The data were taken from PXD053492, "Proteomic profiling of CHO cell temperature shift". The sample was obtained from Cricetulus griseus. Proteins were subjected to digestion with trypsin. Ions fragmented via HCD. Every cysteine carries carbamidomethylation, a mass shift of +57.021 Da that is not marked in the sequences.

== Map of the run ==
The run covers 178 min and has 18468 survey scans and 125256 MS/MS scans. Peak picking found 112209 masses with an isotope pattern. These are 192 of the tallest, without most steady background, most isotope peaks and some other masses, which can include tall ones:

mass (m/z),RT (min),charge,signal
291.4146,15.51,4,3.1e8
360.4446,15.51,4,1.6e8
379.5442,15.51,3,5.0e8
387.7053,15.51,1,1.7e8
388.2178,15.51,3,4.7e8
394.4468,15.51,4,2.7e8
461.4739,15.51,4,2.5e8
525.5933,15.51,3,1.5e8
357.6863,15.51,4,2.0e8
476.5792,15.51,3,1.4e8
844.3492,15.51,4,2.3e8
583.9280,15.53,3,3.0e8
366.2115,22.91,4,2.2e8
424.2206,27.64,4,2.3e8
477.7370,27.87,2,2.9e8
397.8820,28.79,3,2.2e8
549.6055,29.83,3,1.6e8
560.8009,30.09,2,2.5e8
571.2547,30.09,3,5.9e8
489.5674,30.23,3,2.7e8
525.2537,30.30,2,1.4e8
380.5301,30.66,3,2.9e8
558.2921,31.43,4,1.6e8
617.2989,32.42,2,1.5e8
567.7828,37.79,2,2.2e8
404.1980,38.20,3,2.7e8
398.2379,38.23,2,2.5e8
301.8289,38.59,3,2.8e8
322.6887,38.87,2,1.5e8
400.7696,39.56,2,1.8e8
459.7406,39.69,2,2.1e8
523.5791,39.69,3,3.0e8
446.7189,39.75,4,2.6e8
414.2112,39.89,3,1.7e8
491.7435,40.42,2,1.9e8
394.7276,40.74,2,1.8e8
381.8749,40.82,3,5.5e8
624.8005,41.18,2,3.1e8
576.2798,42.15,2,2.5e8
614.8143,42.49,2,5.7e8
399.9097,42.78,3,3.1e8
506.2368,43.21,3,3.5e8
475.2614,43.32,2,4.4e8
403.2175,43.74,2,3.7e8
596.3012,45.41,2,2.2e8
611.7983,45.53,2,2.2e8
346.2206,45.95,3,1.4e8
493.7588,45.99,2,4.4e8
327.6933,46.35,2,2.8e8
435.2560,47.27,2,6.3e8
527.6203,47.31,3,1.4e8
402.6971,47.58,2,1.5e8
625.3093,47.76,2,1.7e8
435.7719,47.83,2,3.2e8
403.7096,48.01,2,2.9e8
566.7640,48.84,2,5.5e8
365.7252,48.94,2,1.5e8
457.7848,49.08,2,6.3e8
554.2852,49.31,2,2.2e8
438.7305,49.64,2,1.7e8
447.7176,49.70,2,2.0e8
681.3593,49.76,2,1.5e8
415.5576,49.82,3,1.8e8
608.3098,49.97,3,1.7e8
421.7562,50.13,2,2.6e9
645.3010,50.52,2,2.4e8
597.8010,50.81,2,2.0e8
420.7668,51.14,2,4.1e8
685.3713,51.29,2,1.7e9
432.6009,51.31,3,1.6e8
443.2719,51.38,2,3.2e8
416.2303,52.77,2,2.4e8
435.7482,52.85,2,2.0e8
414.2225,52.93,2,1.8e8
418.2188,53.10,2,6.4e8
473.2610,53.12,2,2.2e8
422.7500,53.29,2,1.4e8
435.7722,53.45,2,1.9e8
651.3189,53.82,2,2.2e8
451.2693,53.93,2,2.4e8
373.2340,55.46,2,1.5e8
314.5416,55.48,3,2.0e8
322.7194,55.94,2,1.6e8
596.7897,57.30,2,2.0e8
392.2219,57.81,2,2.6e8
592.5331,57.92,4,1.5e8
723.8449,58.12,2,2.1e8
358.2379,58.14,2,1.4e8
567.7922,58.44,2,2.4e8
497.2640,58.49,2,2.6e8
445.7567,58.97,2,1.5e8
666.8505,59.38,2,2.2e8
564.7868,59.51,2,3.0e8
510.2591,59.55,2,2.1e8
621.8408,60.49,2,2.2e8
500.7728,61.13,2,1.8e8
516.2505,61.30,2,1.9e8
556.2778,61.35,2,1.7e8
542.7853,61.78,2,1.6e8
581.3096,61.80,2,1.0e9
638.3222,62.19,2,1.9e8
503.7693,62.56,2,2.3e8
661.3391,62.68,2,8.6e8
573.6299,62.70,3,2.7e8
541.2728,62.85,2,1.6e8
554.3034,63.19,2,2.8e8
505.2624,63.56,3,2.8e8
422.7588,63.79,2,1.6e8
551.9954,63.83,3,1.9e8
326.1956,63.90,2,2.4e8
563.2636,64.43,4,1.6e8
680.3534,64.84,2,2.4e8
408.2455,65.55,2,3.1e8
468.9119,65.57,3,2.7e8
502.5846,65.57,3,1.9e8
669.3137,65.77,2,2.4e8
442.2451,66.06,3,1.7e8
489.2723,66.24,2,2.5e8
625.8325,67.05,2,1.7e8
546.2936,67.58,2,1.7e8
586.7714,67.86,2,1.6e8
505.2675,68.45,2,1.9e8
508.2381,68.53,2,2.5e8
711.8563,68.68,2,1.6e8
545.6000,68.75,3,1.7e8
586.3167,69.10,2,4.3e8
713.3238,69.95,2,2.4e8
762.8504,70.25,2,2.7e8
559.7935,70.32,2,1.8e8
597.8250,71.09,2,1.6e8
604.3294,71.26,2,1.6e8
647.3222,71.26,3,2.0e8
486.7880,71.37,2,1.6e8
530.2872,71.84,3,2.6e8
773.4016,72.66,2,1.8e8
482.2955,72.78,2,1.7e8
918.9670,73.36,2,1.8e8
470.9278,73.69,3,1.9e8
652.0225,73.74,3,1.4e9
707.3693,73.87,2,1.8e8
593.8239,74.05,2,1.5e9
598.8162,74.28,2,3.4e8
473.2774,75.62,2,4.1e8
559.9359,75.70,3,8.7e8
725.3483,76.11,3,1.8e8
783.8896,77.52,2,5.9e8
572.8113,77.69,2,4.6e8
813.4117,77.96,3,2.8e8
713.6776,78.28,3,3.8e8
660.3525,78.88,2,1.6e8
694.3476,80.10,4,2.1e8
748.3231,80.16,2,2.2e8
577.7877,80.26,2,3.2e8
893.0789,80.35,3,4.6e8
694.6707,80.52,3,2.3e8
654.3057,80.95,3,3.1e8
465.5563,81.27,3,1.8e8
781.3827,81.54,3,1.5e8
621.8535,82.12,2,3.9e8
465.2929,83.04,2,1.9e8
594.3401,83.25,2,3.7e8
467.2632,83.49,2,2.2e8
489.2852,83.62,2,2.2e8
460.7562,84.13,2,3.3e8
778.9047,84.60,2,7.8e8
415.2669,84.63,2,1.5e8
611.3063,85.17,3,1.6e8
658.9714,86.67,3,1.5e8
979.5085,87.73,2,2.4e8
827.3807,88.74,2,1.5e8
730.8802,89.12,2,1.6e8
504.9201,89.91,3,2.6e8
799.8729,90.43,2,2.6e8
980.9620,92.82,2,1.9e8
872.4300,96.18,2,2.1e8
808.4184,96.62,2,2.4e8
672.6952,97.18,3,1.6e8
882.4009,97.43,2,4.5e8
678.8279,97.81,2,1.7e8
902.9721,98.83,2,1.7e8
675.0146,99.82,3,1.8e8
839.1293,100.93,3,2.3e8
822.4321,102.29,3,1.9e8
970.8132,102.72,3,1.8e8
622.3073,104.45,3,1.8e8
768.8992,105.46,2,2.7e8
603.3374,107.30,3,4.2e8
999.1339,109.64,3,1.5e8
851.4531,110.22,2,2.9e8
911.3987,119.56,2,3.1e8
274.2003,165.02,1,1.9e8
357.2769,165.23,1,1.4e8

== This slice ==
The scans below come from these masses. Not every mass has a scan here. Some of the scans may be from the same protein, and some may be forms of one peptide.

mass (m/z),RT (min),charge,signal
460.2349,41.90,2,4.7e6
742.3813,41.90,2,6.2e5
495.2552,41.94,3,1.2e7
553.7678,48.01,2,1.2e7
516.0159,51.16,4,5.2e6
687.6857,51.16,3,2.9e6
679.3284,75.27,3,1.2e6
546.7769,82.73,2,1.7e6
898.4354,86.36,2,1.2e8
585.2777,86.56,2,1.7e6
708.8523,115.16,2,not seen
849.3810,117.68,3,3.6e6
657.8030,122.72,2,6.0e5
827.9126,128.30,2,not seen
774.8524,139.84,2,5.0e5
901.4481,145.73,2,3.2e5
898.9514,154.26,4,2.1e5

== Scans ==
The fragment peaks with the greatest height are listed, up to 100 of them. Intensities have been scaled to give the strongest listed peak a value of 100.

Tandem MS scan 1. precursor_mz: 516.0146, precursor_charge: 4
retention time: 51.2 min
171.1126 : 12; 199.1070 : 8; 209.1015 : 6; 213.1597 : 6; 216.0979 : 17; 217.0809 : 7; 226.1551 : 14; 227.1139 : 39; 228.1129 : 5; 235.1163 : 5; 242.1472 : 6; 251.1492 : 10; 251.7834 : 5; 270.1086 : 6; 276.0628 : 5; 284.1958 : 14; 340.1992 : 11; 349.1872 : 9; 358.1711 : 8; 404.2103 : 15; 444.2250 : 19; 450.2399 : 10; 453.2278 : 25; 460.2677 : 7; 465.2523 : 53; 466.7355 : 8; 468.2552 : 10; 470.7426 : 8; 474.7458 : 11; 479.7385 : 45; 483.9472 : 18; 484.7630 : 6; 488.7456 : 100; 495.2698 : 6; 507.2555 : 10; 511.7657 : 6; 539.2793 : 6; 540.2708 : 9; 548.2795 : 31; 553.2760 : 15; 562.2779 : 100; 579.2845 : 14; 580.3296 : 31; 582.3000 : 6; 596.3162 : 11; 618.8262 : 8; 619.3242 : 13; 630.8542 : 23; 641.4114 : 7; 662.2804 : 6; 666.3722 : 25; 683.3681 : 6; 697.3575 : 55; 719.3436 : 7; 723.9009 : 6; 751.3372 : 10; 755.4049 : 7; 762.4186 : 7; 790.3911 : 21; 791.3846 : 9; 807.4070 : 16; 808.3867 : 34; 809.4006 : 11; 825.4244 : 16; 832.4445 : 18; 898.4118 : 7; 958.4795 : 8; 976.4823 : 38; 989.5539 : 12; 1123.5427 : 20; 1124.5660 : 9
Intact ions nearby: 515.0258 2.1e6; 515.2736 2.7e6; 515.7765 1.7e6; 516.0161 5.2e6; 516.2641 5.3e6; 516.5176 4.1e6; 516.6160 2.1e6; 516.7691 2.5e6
Match: PKPHSEAGTAFIQTQQLHA
Estimated confidence: secure
Protein: Pyruvate kinase (Pkm, A0A9J7K853)
Marked peaks: 209.1015 [y2-H2O] | 217.0809 [internal SE] | 226.1551 [b2] | 227.1139 [y2] | 251.1492 [internal LH] | 340.1992 [y3] | 349.1872 [y6^2+] | 358.1711 [internal QTQ] | 404.2103 [y7-H2O^2+] | 444.2250 [b9-H2O^2+] | 453.2278 [b9^2+] | 460.2677 [b4] | 468.2552 [y4] | 479.7385 [b10-H2O^2+] | 488.7456 [b10^2+] | 511.7657 [precursor-NH3^4+] | 553.2760 [b11-H2O^2+] | 562.2779 [b11^2+] | 579.2845 [y5-NH3] | 596.3162 [y5] | 618.8262 [b12^2+] | 697.3575 [y6] | 807.4070 [y7-H2O] | 808.3867 [y7-NH3] | 825.4244 [y7] | 958.4795 [b10-H2O] | 976.4823 [b10] | 1123.5427 [b11]

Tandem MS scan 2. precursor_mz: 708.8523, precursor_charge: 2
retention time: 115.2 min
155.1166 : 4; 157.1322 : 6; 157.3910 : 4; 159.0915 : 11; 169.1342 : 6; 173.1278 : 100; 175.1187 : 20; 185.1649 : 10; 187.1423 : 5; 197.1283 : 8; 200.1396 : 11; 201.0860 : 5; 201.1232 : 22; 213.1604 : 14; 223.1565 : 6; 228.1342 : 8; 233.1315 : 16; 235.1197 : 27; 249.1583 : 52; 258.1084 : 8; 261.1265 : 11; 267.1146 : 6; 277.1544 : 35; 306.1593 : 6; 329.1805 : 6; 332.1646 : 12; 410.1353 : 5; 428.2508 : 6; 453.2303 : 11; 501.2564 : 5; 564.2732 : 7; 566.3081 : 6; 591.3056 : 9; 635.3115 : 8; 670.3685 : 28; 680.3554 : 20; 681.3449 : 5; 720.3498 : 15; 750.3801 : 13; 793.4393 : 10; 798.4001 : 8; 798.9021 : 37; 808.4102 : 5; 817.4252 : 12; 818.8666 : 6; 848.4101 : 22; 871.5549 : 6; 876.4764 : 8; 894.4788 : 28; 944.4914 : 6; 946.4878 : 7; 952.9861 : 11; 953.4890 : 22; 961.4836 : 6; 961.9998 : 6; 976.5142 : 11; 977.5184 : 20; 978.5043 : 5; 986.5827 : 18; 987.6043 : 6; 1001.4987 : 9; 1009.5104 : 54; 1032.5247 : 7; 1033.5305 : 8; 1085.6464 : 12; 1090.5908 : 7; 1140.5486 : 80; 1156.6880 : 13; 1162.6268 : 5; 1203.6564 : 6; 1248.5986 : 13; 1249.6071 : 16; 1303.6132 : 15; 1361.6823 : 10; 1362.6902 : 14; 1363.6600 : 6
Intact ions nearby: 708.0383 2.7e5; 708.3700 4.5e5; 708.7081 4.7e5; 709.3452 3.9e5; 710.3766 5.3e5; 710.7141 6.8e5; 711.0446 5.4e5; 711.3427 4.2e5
Match: IYMDTLNIFMR
Estimated confidence: secure
Protein: Growth hormone-inducible transmembrane protein (Ghitm, G3HLR4)
Marked peaks: 175.1187 [y1] | 249.1583 [a2] | 277.1544 [b2] | 306.1593 [y2] | 329.1805 [internal TLN] | 332.1646 [y5-NH3^2+] | 410.1353 [internal YMD] | 453.2303 [y3] | 566.3081 [y4] | 680.3554 [y5] | 793.4393 [y6] | 876.4764 [y7-H2O] | 894.4788 [y7] | 1009.5104 [y8] | 1140.5486 [y9] | 1303.6132 [y10]

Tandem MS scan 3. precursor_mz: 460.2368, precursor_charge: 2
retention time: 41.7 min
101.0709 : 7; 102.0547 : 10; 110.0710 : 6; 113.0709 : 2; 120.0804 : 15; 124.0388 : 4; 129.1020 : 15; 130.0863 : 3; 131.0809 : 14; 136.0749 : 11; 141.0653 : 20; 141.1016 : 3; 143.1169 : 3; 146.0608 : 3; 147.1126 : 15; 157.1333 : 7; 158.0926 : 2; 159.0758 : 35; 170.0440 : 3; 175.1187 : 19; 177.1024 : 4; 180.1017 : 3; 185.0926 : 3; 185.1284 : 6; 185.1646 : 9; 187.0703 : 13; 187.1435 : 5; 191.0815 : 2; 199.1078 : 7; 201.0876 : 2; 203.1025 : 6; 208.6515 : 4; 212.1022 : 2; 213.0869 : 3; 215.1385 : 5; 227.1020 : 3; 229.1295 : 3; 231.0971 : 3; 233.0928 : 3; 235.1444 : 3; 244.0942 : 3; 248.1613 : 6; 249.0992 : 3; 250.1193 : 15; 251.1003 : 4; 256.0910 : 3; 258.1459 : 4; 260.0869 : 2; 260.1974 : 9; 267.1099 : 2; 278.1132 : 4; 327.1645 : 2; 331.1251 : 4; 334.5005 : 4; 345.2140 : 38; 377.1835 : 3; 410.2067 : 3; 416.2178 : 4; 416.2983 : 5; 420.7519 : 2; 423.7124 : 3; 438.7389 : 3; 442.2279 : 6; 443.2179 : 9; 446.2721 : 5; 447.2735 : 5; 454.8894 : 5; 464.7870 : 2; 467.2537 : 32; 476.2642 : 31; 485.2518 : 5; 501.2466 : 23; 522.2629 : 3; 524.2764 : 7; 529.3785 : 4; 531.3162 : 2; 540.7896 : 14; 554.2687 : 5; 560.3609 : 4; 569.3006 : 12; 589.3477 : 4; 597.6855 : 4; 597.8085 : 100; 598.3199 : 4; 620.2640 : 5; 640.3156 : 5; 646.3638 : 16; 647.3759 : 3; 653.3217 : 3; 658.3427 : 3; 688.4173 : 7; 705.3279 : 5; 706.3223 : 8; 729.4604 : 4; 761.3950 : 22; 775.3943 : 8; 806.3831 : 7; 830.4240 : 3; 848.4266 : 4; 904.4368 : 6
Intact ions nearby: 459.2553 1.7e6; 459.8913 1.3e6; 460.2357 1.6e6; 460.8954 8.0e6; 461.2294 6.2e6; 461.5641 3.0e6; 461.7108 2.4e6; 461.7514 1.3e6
Match: ASDGIMVAR
Estimated confidence: secure
Protein: Pyruvate kinase (Pkm, A0A9J7K853)
Marked peaks: 131.0809 [a2] | 141.0653 [b2-H2O] | 158.0926 [y1-NH3] | 159.0758 [b2] | 175.1187 [y1] | 229.1295 [y2-NH3] | 256.0910 [b3-H2O] | 260.0869 [internal SDG] | 331.1251 [b4] | 476.2642 [y4] | 589.3477 [y5] | 646.3638 [y6] | 761.3950 [y7] | 830.4240 [y8-H2O] | 848.4266 [y8]

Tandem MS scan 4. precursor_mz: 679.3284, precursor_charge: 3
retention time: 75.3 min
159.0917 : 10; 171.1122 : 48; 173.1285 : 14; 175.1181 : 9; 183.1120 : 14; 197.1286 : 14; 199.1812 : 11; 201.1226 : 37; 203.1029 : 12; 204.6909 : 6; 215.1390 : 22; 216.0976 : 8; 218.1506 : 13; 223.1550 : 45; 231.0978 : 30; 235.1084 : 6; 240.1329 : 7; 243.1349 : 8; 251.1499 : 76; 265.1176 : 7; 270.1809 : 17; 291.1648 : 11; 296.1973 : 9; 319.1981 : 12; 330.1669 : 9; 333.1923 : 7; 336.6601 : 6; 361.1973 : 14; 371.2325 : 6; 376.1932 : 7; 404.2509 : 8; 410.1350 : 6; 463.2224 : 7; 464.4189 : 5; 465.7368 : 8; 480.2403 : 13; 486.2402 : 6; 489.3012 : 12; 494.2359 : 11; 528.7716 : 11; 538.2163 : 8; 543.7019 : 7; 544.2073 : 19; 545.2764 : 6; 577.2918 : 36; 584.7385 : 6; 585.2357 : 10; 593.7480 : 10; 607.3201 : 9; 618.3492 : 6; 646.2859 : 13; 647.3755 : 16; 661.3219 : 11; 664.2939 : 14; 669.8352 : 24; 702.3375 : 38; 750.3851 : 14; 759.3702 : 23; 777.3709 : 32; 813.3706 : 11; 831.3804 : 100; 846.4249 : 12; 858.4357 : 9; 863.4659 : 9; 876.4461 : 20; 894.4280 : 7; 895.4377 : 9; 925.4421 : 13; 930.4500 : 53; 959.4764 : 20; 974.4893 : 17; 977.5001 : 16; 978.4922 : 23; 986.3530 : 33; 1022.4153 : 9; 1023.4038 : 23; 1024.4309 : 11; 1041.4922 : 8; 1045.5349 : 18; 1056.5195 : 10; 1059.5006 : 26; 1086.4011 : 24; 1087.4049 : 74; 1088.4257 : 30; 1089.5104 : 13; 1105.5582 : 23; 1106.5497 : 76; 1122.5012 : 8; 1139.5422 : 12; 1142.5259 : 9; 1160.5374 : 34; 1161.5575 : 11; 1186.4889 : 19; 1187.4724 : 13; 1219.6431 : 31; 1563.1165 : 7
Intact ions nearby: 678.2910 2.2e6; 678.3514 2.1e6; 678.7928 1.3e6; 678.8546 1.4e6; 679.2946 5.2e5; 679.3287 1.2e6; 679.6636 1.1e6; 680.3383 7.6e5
Match: EKGADYLVTEVEN[Ammonia-loss]GGSLGSK
Estimated confidence: outside chance
Protein: Pyruvate kinase (Pkm, A0A9J7K853), if the peptide is right
Marked peaks: 240.1329 [b2-H2O] | 291.1648 [y3] | 330.1669 [internal VTE] | 404.2509 [y4] | 463.2224 [internal ADYL] | 465.7368 [y10^2+] | 480.2403 [b9-H2O^2+] | 646.2859 [b6-H2O] | 664.2939 [b6] | 702.3375 [y8] | 759.3702 [b7-H2O] | 777.3709 [b7] | 813.3706 [y9-H2O] | 831.3804 [y9] | 858.4357 [b8-H2O] | 876.4461 [b8] | 930.4500 [y10] | 959.4764 [b9-H2O] | 977.5001 [b9] | 1041.4922 [y11-H2O] | 1059.5006 [y11] | 1089.5104 [b10-NH3] | 1106.5497 [b10] | 1142.5259 [y12-H2O] | 1160.5374 [y12]

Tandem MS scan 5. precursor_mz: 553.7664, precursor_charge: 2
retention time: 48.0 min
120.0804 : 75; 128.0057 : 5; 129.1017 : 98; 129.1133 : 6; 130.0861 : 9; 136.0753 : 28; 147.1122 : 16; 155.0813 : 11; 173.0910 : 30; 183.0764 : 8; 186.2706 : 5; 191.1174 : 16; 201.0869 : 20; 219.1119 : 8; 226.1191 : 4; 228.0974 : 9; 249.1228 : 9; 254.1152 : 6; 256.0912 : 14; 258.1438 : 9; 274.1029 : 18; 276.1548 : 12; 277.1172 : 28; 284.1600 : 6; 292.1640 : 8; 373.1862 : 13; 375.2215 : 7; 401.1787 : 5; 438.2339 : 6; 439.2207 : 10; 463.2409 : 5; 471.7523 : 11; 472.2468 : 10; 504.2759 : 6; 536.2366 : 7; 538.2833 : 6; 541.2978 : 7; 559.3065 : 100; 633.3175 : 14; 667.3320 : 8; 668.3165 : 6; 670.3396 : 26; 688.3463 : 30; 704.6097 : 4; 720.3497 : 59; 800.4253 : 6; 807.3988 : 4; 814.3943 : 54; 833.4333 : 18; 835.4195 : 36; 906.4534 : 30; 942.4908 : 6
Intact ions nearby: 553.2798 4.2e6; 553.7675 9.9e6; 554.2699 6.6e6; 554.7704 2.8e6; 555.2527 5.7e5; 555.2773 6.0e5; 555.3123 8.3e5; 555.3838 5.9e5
Match: EAAFEPSVEK
Estimated confidence: probable
Protein: Growth hormone-inducible transmembrane protein (Ghitm, G3HLR4)
Marked peaks: 120.0804 [Imm-F] | 129.1017 [y1-H2O] | 130.0861 [y1-NH3] | 147.1122 [y1] | 173.0910 [a2] | 183.0764 [b2-H2O] | 191.1174 [internal AF-CO] | 201.0869 [b2] | 219.1119 [internal AF] | 249.1228 [internal FE-CO] | 254.1152 [b3-H2O] | 258.1438 [y2-H2O] | 276.1548 [y2] | 277.1172 [internal FE] | 284.1600 [internal PSV] | 375.2215 [y3] | 401.1787 [b4-H2O] | 541.2978 [y5-H2O] | 559.3065 [y5] | 670.3396 [y6-H2O] | 688.3463 [y6] | 835.4195 [y7] | 906.4534 [y8]
Probable second peptide in the scan: YKFEVYEK, charge 2, m/z 553.28; its peaks: 292.1640 [b2] | 538.2833 [y4] | 667.3320 [y5] | 814.3943 [y6] | 942.4908 [y7]

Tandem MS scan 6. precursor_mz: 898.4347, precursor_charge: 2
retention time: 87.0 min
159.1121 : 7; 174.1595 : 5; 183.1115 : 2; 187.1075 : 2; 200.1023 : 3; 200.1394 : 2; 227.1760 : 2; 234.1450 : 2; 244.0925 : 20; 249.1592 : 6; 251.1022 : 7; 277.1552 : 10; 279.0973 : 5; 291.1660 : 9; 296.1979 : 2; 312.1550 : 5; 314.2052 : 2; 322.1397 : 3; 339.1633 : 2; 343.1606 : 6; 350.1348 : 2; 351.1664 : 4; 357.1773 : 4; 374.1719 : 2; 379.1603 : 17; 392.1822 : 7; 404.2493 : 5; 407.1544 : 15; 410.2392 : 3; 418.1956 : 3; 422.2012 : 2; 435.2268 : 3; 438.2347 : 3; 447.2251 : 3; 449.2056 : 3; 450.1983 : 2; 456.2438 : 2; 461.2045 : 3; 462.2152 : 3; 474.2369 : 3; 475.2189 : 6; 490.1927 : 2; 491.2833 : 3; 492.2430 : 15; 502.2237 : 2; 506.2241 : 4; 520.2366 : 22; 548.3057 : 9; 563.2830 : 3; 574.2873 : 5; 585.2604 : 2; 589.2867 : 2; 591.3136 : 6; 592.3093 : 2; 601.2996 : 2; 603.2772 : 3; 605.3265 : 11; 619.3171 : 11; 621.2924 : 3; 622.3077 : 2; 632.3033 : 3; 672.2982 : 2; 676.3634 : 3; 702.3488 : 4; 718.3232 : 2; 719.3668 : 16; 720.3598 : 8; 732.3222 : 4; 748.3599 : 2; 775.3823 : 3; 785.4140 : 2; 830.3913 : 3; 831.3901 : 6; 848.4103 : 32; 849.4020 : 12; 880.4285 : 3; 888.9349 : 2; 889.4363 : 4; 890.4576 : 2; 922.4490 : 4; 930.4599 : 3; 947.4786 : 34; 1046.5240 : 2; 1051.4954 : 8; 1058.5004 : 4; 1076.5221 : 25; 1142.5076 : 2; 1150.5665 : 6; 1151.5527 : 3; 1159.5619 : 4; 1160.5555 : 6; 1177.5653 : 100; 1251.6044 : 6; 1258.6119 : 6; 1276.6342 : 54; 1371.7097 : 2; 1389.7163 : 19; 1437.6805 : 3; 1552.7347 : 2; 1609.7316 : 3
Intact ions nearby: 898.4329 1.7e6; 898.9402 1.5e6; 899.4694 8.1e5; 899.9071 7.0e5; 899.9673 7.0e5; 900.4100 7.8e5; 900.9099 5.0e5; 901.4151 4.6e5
Match: GADYLVTEVENGGSLGSK
Estimated confidence: secure
Protein: Pyruvate kinase (Pkm, A0A9J7K853)
Marked peaks: 234.1450 [y2] | 244.0925 [b3] | 249.1592 [internal YL-CO] | 251.1022 [internal DY-CO] | 277.1552 [internal YL] | 279.0973 [internal DY] | 291.1660 [y3] | 296.1979 [internal LVT-H2O] | 314.2052 [internal LVT] | 343.1606 [internal VEN] | 350.1348 [internal ADY] | 379.1603 [a4] | 392.1822 [internal DYL] | 404.2493 [y4] | 407.1544 [b4] | 474.2369 [y10^2+] | 491.2833 [y5] | 492.2430 [a5] | 502.2237 [b5-H2O] | 520.2366 [b5] | 548.3057 [y6] | 589.2867 [y12^2+] | 591.3136 [a6] | 601.2996 [b6-H2O] | 605.3265 [y7] | 619.3171 [b6] | 702.3488 [b7-H2O] | 719.3668 [y8] | 720.3598 [b7] | 830.3913 [y9-H2O] | 831.3901 [b8-H2O] | 848.4103 [y9] | 849.4020 [b8] | 889.4363 [precursor-H2O^2+] | 930.4599 [b9-H2O] | 947.4786 [y10] | 1058.5004 [y11-H2O] | 1076.5221 [y11] | 1159.5619 [y12-H2O] | 1160.5555 [y12-NH3] | 1177.5653 [y12] | 1258.6119 [y13-H2O] | 1276.6342 [y13] | 1371.7097 [y14-H2O] | 1389.7163 [y14]

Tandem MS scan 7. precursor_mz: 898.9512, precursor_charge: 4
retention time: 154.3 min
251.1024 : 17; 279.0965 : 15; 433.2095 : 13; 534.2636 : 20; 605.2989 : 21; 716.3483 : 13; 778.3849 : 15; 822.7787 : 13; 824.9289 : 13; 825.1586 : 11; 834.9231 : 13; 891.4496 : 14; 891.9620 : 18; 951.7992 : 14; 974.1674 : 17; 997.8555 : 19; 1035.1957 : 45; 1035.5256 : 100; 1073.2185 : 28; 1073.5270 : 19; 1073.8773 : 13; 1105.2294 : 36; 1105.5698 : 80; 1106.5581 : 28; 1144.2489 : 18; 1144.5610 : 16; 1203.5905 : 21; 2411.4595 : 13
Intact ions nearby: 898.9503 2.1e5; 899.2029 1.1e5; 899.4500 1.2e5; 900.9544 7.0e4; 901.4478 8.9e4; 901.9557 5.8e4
Match: YDPINAMLRIYMDTLNIFMRVATMLATGSNR via the M+1 peak
Estimated confidence: outside chance
Also possible: YDPINAMLRIYMDTLN[Deamidated]IFMRVATMLATGSNR, outside chance
Protein: Growth hormone-inducible transmembrane protein (Ghitm, G3HLR4), if the peptide is right
Marked peaks, assuming the first: 251.1024 [a2] | 279.0965 [b2] | 433.2095 [y4] | 534.2636 [y5] | 605.2989 [y6] | 891.4496 [y16^2+] | 1035.1957 [y27^3+] | 1035.5256 [y27^3+ 13C] | 1105.2294 [y29^3+] | 1105.5698 [y29^3+ 13C]

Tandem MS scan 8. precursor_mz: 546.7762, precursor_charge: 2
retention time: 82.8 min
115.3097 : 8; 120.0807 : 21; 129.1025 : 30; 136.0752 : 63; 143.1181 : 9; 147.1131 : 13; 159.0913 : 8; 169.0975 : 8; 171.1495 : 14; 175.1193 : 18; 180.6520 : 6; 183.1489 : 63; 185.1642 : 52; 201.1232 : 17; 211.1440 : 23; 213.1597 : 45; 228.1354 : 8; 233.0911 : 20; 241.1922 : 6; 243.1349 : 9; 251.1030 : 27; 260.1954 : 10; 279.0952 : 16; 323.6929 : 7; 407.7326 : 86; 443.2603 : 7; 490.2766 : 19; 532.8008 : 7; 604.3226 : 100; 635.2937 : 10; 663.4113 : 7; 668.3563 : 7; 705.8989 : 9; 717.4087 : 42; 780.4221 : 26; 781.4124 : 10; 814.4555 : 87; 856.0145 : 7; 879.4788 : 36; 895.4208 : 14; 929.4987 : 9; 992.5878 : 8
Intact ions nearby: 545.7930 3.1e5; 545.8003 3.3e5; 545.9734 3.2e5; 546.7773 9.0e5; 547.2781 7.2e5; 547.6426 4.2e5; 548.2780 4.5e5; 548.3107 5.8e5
Match: YDPINAMLR
Estimated confidence: secure
Protein: Growth hormone-inducible transmembrane protein (Ghitm, G3HLR4)
Marked peaks: 136.0752 [Imm-Y] | 175.1193 [y1] | 183.1489 [internal PI-CO] | 211.1440 [internal PI] | 228.1354 [internal IN] | 251.1030 [a2] | 279.0952 [b2] | 407.7326 [y7^2+] | 490.2766 [y4] | 604.3226 [y5] | 717.4087 [y6] | 814.4555 [y7] | 929.4987 [y8]

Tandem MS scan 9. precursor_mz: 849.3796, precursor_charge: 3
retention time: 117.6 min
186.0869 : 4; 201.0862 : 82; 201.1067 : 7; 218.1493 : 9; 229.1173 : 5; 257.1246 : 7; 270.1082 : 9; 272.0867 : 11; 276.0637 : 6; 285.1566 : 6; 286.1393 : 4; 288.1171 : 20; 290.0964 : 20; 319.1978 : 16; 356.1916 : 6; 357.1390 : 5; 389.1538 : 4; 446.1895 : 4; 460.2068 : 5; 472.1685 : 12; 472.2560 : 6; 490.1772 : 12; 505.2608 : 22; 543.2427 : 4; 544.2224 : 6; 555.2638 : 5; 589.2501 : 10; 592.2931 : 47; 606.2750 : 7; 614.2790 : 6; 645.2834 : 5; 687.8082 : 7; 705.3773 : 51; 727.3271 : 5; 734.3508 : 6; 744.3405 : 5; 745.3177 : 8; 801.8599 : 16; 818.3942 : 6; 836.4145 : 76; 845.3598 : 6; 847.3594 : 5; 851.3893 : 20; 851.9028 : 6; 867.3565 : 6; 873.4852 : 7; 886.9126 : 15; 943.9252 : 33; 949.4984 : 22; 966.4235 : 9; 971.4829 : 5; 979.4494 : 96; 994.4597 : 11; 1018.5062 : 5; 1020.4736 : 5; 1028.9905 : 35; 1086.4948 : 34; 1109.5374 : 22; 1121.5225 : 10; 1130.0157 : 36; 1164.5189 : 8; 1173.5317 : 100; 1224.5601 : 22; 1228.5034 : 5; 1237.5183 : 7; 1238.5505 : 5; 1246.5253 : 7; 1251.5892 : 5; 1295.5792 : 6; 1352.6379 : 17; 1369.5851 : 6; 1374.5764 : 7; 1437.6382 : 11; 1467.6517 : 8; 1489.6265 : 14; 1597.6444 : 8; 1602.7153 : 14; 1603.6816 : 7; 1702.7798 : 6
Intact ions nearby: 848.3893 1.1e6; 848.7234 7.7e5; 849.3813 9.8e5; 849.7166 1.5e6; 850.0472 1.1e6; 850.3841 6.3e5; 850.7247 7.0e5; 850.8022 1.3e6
Match: AESSDVANAVLDGADCIMLSGETAK with a sodium ion in place of a proton (+21.982 Da); the site is not settled
Estimated confidence: probable
Protein: Pyruvate kinase (Pkm, A0A9J7K853)
Marked peaks: 186.0869 [internal AN] | 201.0862 [b2] | 218.1493 [y2] | 257.1246 [internal ANA] | 270.1082 [b3-H2O] | 272.0867 [internal SSD-H2O] | 276.0637 [internal DC] | 285.1566 [internal VAN] | 286.1393 [internal DVA] | 288.1171 [b3] | 290.0964 [internal SSD] | 319.1978 [y3] | 356.1916 [internal VANA] | 357.1390 [b4-H2O] | 472.1685 [b5-H2O] | 490.1772 [b5] | 505.2608 [y5] | 555.2638 [y10^2+] | 589.2501 [b6] | 592.2931 [y6] | 705.3773 [y7] | 745.3177 [y14^2+] | 801.8599 [y15^2+] | 818.3942 [y8-H2O] | 836.4145 [y8] | 845.3598 [b9] | 851.3893 [y16^2+] | 886.9126 [y17^2+] | 943.9252 [y18^2+] | 949.4984 [y9] | 979.4494 [y19^2+] | 1020.4736 [y20-NH3^2+] | 1028.9905 [y20^2+] | 1086.4948 [y21^2+] | 1109.5374 [y10] | 1121.5225 [y22-NH3^2+] | 1130.0157 [y22^2+] | 1164.5189 [y23-H2O^2+] | 1173.5317 [y23^2+] | 1224.5601 [y11] | 1295.5792 [y12] | 1352.6379 [y13] | 1489.6265 [y14] | 1597.6444 [b16] | 1602.7153 [y15]

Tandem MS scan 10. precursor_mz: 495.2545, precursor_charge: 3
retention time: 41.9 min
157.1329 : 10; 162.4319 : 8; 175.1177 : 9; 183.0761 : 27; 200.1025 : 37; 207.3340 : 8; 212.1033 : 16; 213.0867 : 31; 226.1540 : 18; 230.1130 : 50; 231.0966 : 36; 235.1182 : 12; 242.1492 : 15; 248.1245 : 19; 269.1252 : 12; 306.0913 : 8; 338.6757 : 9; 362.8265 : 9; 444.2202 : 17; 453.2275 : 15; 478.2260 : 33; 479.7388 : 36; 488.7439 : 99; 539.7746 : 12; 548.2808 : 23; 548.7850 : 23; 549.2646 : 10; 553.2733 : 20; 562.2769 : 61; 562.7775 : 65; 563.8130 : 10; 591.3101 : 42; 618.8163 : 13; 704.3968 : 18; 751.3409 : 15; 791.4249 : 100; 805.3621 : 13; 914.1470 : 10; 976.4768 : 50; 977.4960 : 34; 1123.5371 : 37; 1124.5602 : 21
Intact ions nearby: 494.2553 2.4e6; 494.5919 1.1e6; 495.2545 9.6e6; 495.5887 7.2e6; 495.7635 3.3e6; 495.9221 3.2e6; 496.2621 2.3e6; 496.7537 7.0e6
Relative to scan 1, this peptide measures about 577.29 Da lighter. Shared peaks include scan 1's b2, b9^2+, b10, b10^2+, b11, b11^2+ and b12^2+.
Match: PKPHSEAGTAFIQT
Estimated confidence: probable
Protein: Pyruvate kinase (Pkm, A0A9J7K853)
Marked peaks: 226.1540 [b2] | 230.1130 [y2-H2O] | 231.0966 [y2-NH3] | 235.1182 [internal PH] | 242.1492 [internal IQ] | 248.1245 [y2] | 338.6757 [b6^2+] | 444.2202 [b9-H2O^2+] | 453.2275 [b9^2+] | 479.7388 [b10-H2O^2+] | 488.7439 [b10^2+] | 553.2733 [b11-H2O^2+] | 562.2769 [b11^2+] | 562.7775 [b11^2+ 13C] | 618.8163 [b12^2+] | 976.4768 [b10] | 1123.5371 [b11]

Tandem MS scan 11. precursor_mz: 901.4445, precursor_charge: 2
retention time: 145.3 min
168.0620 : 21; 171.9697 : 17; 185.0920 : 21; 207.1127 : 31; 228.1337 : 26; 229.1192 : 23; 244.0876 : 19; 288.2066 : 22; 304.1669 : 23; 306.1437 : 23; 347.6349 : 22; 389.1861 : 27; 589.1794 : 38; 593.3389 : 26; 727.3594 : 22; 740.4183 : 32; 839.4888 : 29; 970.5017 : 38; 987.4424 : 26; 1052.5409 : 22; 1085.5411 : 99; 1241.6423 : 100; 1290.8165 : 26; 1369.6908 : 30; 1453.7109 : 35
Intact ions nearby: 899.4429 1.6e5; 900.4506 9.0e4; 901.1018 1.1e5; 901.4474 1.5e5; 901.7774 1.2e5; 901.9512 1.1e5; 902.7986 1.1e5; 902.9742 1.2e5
Match: FGVEQGVDMVFASFIR
Estimated confidence: secure
Protein: Pyruvate kinase (Pkm, A0A9J7K853)
Marked peaks: 229.1192 [internal VE] | 288.2066 [y2] | 304.1669 [b3] | 306.1437 [internal FAS] | 593.3389 [y5] | 740.4183 [y6] | 839.4888 [y7] | 970.5017 [y8] | 1085.5411 [y9] | 1241.6423 [y11] | 1369.6908 [y12]

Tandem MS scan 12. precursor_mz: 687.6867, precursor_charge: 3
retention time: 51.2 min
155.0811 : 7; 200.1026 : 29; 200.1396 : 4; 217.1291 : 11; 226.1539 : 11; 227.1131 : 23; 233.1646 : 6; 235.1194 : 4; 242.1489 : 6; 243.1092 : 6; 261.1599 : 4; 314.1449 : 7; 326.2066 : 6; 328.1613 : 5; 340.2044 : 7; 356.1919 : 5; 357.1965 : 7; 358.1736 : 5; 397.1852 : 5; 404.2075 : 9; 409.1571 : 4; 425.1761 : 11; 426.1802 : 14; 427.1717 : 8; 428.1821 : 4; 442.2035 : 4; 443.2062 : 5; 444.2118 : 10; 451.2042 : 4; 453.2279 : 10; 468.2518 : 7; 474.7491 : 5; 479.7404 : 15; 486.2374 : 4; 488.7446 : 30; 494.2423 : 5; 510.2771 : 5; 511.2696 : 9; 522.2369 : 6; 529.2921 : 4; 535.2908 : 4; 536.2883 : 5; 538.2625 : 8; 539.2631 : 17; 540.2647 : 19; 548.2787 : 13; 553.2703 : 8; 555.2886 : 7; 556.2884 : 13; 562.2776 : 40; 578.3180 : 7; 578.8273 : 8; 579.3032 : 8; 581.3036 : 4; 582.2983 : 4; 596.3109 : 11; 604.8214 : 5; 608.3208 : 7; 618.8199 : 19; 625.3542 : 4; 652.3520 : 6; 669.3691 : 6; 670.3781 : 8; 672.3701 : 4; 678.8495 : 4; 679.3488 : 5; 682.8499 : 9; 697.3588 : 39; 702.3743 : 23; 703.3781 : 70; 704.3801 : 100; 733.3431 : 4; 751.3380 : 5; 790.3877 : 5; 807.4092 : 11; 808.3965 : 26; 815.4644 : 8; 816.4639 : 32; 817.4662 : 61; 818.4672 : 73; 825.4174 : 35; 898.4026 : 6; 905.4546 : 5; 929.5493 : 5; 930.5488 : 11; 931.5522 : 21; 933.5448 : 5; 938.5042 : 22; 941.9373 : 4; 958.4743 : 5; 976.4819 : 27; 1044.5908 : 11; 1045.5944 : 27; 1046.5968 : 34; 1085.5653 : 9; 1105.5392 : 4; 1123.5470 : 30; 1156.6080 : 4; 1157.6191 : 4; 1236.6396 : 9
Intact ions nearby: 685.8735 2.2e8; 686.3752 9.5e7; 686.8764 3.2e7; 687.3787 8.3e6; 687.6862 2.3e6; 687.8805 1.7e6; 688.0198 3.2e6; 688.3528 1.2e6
Same neutral mass as scan 1, in a different charge state and at about the same time. Shared peaks include that scan's b11, b11^2+, b12^2+, y2, y4, y5, y6 and y7.
Match: PKPHSEAGTAFIQTQQLHA
Estimated confidence: secure
Protein: Pyruvate kinase (Pkm, A0A9J7K853)
Marked peaks: 226.1539 [b2] | 227.1131 [y2] | 358.1736 [internal QTQ] | 404.2075 [y7-H2O^2+] | 425.1761 [internal HSEA] | 453.2279 [b9^2+] | 468.2518 [y4] | 479.7404 [b10-H2O^2+] | 488.7446 [b10^2+] | 529.2921 [b5-H2O] | 553.2703 [b11-H2O^2+] | 562.2776 [b11^2+] | 596.3109 [y5] | 618.8199 [b12^2+] | 679.3488 [y6-H2O] | 682.8499 [b13^2+] | 697.3588 [y6] | 807.4092 [y7-H2O] | 808.3965 [y7-NH3] | 825.4174 [y7] | 905.4546 [b9] | 938.5042 [y8] | 958.4743 [b10-H2O] | 976.4819 [b10] | 1085.5653 [y9] | 1105.5392 [b11-H2O] | 1123.5470 [b11] | 1156.6080 [y10] | 1157.6191 [y10 13C] | 1236.6396 [b12]

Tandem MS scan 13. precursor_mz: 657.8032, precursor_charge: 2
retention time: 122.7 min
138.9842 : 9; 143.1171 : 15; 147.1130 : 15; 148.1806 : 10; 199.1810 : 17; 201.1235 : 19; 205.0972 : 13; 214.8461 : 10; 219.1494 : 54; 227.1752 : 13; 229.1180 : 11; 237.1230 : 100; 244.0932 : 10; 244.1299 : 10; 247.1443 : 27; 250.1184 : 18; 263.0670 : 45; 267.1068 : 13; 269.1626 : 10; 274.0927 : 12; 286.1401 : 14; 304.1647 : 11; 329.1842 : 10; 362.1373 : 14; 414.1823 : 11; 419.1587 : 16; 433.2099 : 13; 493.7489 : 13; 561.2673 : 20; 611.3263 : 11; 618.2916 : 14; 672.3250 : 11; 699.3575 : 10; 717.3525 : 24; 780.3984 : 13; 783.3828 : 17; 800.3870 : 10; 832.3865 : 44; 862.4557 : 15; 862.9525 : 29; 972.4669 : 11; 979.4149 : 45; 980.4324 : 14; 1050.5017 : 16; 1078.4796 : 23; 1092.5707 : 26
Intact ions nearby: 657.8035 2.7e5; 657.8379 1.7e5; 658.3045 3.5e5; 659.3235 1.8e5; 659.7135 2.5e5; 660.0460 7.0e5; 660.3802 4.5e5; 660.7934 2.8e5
Match: FGVEQGVDM[Oxidation]VFA
Estimated confidence: secure
Protein: Pyruvate kinase (Pkm, A0A9J7K853)
Marked peaks: 205.0972 [b2] | 237.1230 [y2] | 286.1401 [internal GVE] | 304.1647 [b3] | 362.1373 [internal VDM[Oxidation]] | 419.1587 [internal GVDM[Oxidation]] | 433.2099 [b4] | 561.2673 [b5] | 618.2916 [b6] | 699.3575 [b7-H2O] | 717.3525 [b7] | 832.3865 [b8] | 979.4149 [b9] | 1078.4796 [b10]

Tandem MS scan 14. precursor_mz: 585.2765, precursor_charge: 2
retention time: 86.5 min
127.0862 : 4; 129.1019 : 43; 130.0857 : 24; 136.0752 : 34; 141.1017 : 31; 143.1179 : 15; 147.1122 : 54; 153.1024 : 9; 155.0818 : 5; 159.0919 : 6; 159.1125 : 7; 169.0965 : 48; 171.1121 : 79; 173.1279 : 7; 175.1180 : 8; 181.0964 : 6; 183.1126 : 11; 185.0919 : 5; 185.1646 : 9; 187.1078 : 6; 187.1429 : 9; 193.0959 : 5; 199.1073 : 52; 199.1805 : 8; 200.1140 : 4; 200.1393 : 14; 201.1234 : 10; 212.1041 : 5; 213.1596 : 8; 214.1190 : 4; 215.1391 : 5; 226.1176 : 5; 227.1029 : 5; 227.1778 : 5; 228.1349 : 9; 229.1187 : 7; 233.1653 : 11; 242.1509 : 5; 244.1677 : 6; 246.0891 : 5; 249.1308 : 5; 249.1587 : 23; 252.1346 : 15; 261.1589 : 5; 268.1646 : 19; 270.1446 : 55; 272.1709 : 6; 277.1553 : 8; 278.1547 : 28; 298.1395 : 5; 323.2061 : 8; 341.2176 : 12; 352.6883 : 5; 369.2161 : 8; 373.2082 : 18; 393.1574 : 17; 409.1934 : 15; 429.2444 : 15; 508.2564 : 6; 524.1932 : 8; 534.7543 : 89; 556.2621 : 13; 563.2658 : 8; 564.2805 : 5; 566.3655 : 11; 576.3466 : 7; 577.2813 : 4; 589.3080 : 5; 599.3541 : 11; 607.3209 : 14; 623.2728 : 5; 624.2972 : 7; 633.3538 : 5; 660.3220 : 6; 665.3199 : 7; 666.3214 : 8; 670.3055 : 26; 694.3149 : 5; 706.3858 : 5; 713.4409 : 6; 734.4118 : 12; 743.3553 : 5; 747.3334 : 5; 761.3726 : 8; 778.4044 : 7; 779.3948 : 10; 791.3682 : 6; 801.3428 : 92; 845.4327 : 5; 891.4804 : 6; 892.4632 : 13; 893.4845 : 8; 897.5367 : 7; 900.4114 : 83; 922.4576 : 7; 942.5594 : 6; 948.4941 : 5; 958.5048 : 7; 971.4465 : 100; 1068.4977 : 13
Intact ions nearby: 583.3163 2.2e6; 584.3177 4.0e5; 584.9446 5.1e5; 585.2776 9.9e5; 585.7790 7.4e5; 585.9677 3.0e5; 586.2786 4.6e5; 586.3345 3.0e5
Match: TPAVMNFMMK
Estimated confidence: secure
Protein: Growth hormone-inducible transmembrane protein (Ghitm, G3HLR4)
Marked peaks: 129.1019 [y1-H2O] | 130.0857 [y1-NH3] | 141.1017 [internal PA-CO] | 147.1122 [y1] | 169.0965 [internal PA] | 171.1121 [a2] | 181.0964 [b2-H2O] | 199.1073 [b2] | 242.1509 [a3] | 246.0891 [internal MN] | 252.1346 [b3-H2O] | 268.1646 [internal PAV] | 270.1446 [b3] | 278.1547 [y2] | 341.2176 [a4] | 369.2161 [b4] | 393.1574 [internal MNF] | 409.1934 [y3] | 534.7543 [y9^2+] | 556.2621 [y4] | 670.3055 [y5] | 743.3553 [b7-H2O] | 761.3726 [b7] | 801.3428 [y6] | 900.4114 [y7] | 971.4465 [y8] | 1068.4977 [y9]

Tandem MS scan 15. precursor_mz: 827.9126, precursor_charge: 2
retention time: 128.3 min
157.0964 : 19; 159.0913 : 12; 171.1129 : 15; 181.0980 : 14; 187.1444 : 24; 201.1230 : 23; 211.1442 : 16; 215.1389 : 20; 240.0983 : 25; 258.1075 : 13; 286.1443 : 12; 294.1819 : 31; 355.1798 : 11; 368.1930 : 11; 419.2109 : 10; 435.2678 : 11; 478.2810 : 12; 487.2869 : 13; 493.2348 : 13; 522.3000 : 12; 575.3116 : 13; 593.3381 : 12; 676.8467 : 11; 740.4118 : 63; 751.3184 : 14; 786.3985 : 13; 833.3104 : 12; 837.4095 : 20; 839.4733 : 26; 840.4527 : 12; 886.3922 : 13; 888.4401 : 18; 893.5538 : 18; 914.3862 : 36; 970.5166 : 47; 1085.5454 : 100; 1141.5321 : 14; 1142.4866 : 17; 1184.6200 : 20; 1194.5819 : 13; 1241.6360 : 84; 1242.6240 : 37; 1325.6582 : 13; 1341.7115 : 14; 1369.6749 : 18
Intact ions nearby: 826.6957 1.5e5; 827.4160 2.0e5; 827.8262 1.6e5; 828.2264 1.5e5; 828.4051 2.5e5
Relative to scan 11, the neutral mass is about 147.06 Da lighter. Shared peaks include scan 11's y5, y6, y7, y8, y9, y11 and y12.
Match: GVEQGVDMVFASFIR
Estimated confidence: secure
Protein: Pyruvate kinase (Pkm, A0A9J7K853)
Marked peaks: 157.0964 [b2] | 240.0983 [internal EQ-H2O] | 258.1075 [internal EQ] | 286.1443 [b3] | 435.2678 [y3] | 522.3000 [y4] | 593.3381 [y5] | 676.8467 [y12-NH3^2+] | 740.4118 [y6] | 839.4733 [y7] | 970.5166 [y8] | 1085.5454 [y9] | 1184.6200 [y10] | 1241.6360 [y11] | 1369.6749 [y12]

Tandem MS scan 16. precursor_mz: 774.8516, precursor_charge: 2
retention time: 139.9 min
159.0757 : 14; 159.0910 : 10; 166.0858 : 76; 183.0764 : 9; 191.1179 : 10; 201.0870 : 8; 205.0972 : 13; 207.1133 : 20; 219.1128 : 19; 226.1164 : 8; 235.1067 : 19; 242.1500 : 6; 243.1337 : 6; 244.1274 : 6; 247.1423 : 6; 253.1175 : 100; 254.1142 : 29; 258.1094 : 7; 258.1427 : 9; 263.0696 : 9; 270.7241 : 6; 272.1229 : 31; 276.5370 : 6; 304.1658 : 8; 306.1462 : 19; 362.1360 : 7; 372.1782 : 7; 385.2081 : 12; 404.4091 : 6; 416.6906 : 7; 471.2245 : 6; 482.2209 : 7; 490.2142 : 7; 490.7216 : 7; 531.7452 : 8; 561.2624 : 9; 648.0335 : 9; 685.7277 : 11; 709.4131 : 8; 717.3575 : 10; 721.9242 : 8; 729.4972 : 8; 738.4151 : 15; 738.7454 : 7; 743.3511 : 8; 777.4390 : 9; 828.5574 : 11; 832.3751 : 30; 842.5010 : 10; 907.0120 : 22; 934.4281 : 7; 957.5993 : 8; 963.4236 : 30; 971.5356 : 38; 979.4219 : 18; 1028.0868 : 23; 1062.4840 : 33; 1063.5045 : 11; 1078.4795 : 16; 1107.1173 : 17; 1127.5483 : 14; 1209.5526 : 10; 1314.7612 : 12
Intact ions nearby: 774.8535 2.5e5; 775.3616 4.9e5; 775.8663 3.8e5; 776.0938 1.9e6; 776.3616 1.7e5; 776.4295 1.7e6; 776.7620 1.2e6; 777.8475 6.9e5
Relative to scan 13, this peptide measures about 234.10 Da heavier. Recurring here: that scan's b2, b3, b5, b7, b8, b9 and b10. Moved by the same mass: scan 13's y2 to 471.2245 (y4 here).
Match: FGVEQGVDM[Oxidation]VFASF
Estimated confidence: secure
Protein: Pyruvate kinase (Pkm, A0A9J7K853)
Marked peaks: 166.0858 [y1] | 205.0972 [b2] | 235.1067 [y2-H2O] | 253.1175 [y2] | 272.1229 [internal GVD] | 304.1658 [b3] | 306.1462 [y3-H2O] | 362.1360 [internal VDM[Oxidation]] | 471.2245 [y4] | 561.2624 [b5] | 717.3575 [b7] | 832.3751 [b8] | 979.4219 [b9] | 1078.4795 [b10]

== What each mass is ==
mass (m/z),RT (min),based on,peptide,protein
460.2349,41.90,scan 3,ASDGIMVAR,Pkm
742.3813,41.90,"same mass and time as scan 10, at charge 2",PKPHSEAGTAFIQT,Pkm
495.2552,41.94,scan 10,PKPHSEAGTAFIQT,Pkm
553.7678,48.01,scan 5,EAAFEPSVEK,Ghitm
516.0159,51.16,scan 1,PKPHSEAGTAFIQTQQLHA,Pkm
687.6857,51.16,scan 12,PKPHSEAGTAFIQTQQLHA,Pkm
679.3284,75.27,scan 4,EKGADYLVTEVEN[Ammonia-loss]GGSLGSK (only a guess),"Pkm, if the peptide is right"
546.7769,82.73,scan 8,YDPINAMLR,Ghitm
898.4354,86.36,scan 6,GADYLVTEVENGGSLGSK,Pkm
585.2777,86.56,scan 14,TPAVMNFMMK,Ghitm
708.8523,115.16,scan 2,IYMDTLNIFMR,Ghitm
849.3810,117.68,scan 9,"AESSDVANAVLDGADCIMLSGETAK and a sodium ion in place of a proton (+21.982 Da), position not fixed by the fragments",Pkm
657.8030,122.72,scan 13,FGVEQGVDM[Oxidation]VFA,Pkm
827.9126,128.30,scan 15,GVEQGVDMVFASFIR,Pkm
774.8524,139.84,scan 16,FGVEQGVDM[Oxidation]VFASF,Pkm
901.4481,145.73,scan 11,FGVEQGVDMVFASFIR,Pkm
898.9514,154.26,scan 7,YDPINAMLRIYMDTLNIFMRVATMLATGSNR via the M+1 peak (only a guess),"Ghitm, if the peptide is right"

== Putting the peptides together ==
- Scans 1, 3, 6, 9, 10, 11, 12, 13, 15 and 16: 9 peptides of Pyruvate kinase (Pkm, A0A9J7K853). These scans cover residues 62-80, 249-266, 291-306, 346-354 and 403-427 of its 591 residues. Scan 4 may belong here too.
- Scans 2, 5, 8 and 14: 4 peptides of Growth hormone-inducible transmembrane protein (Ghitm, G3HLR4). These scans cover residues 64-73, 148-157 and 313-332 of its 345 residues. Scan 7 may belong here too.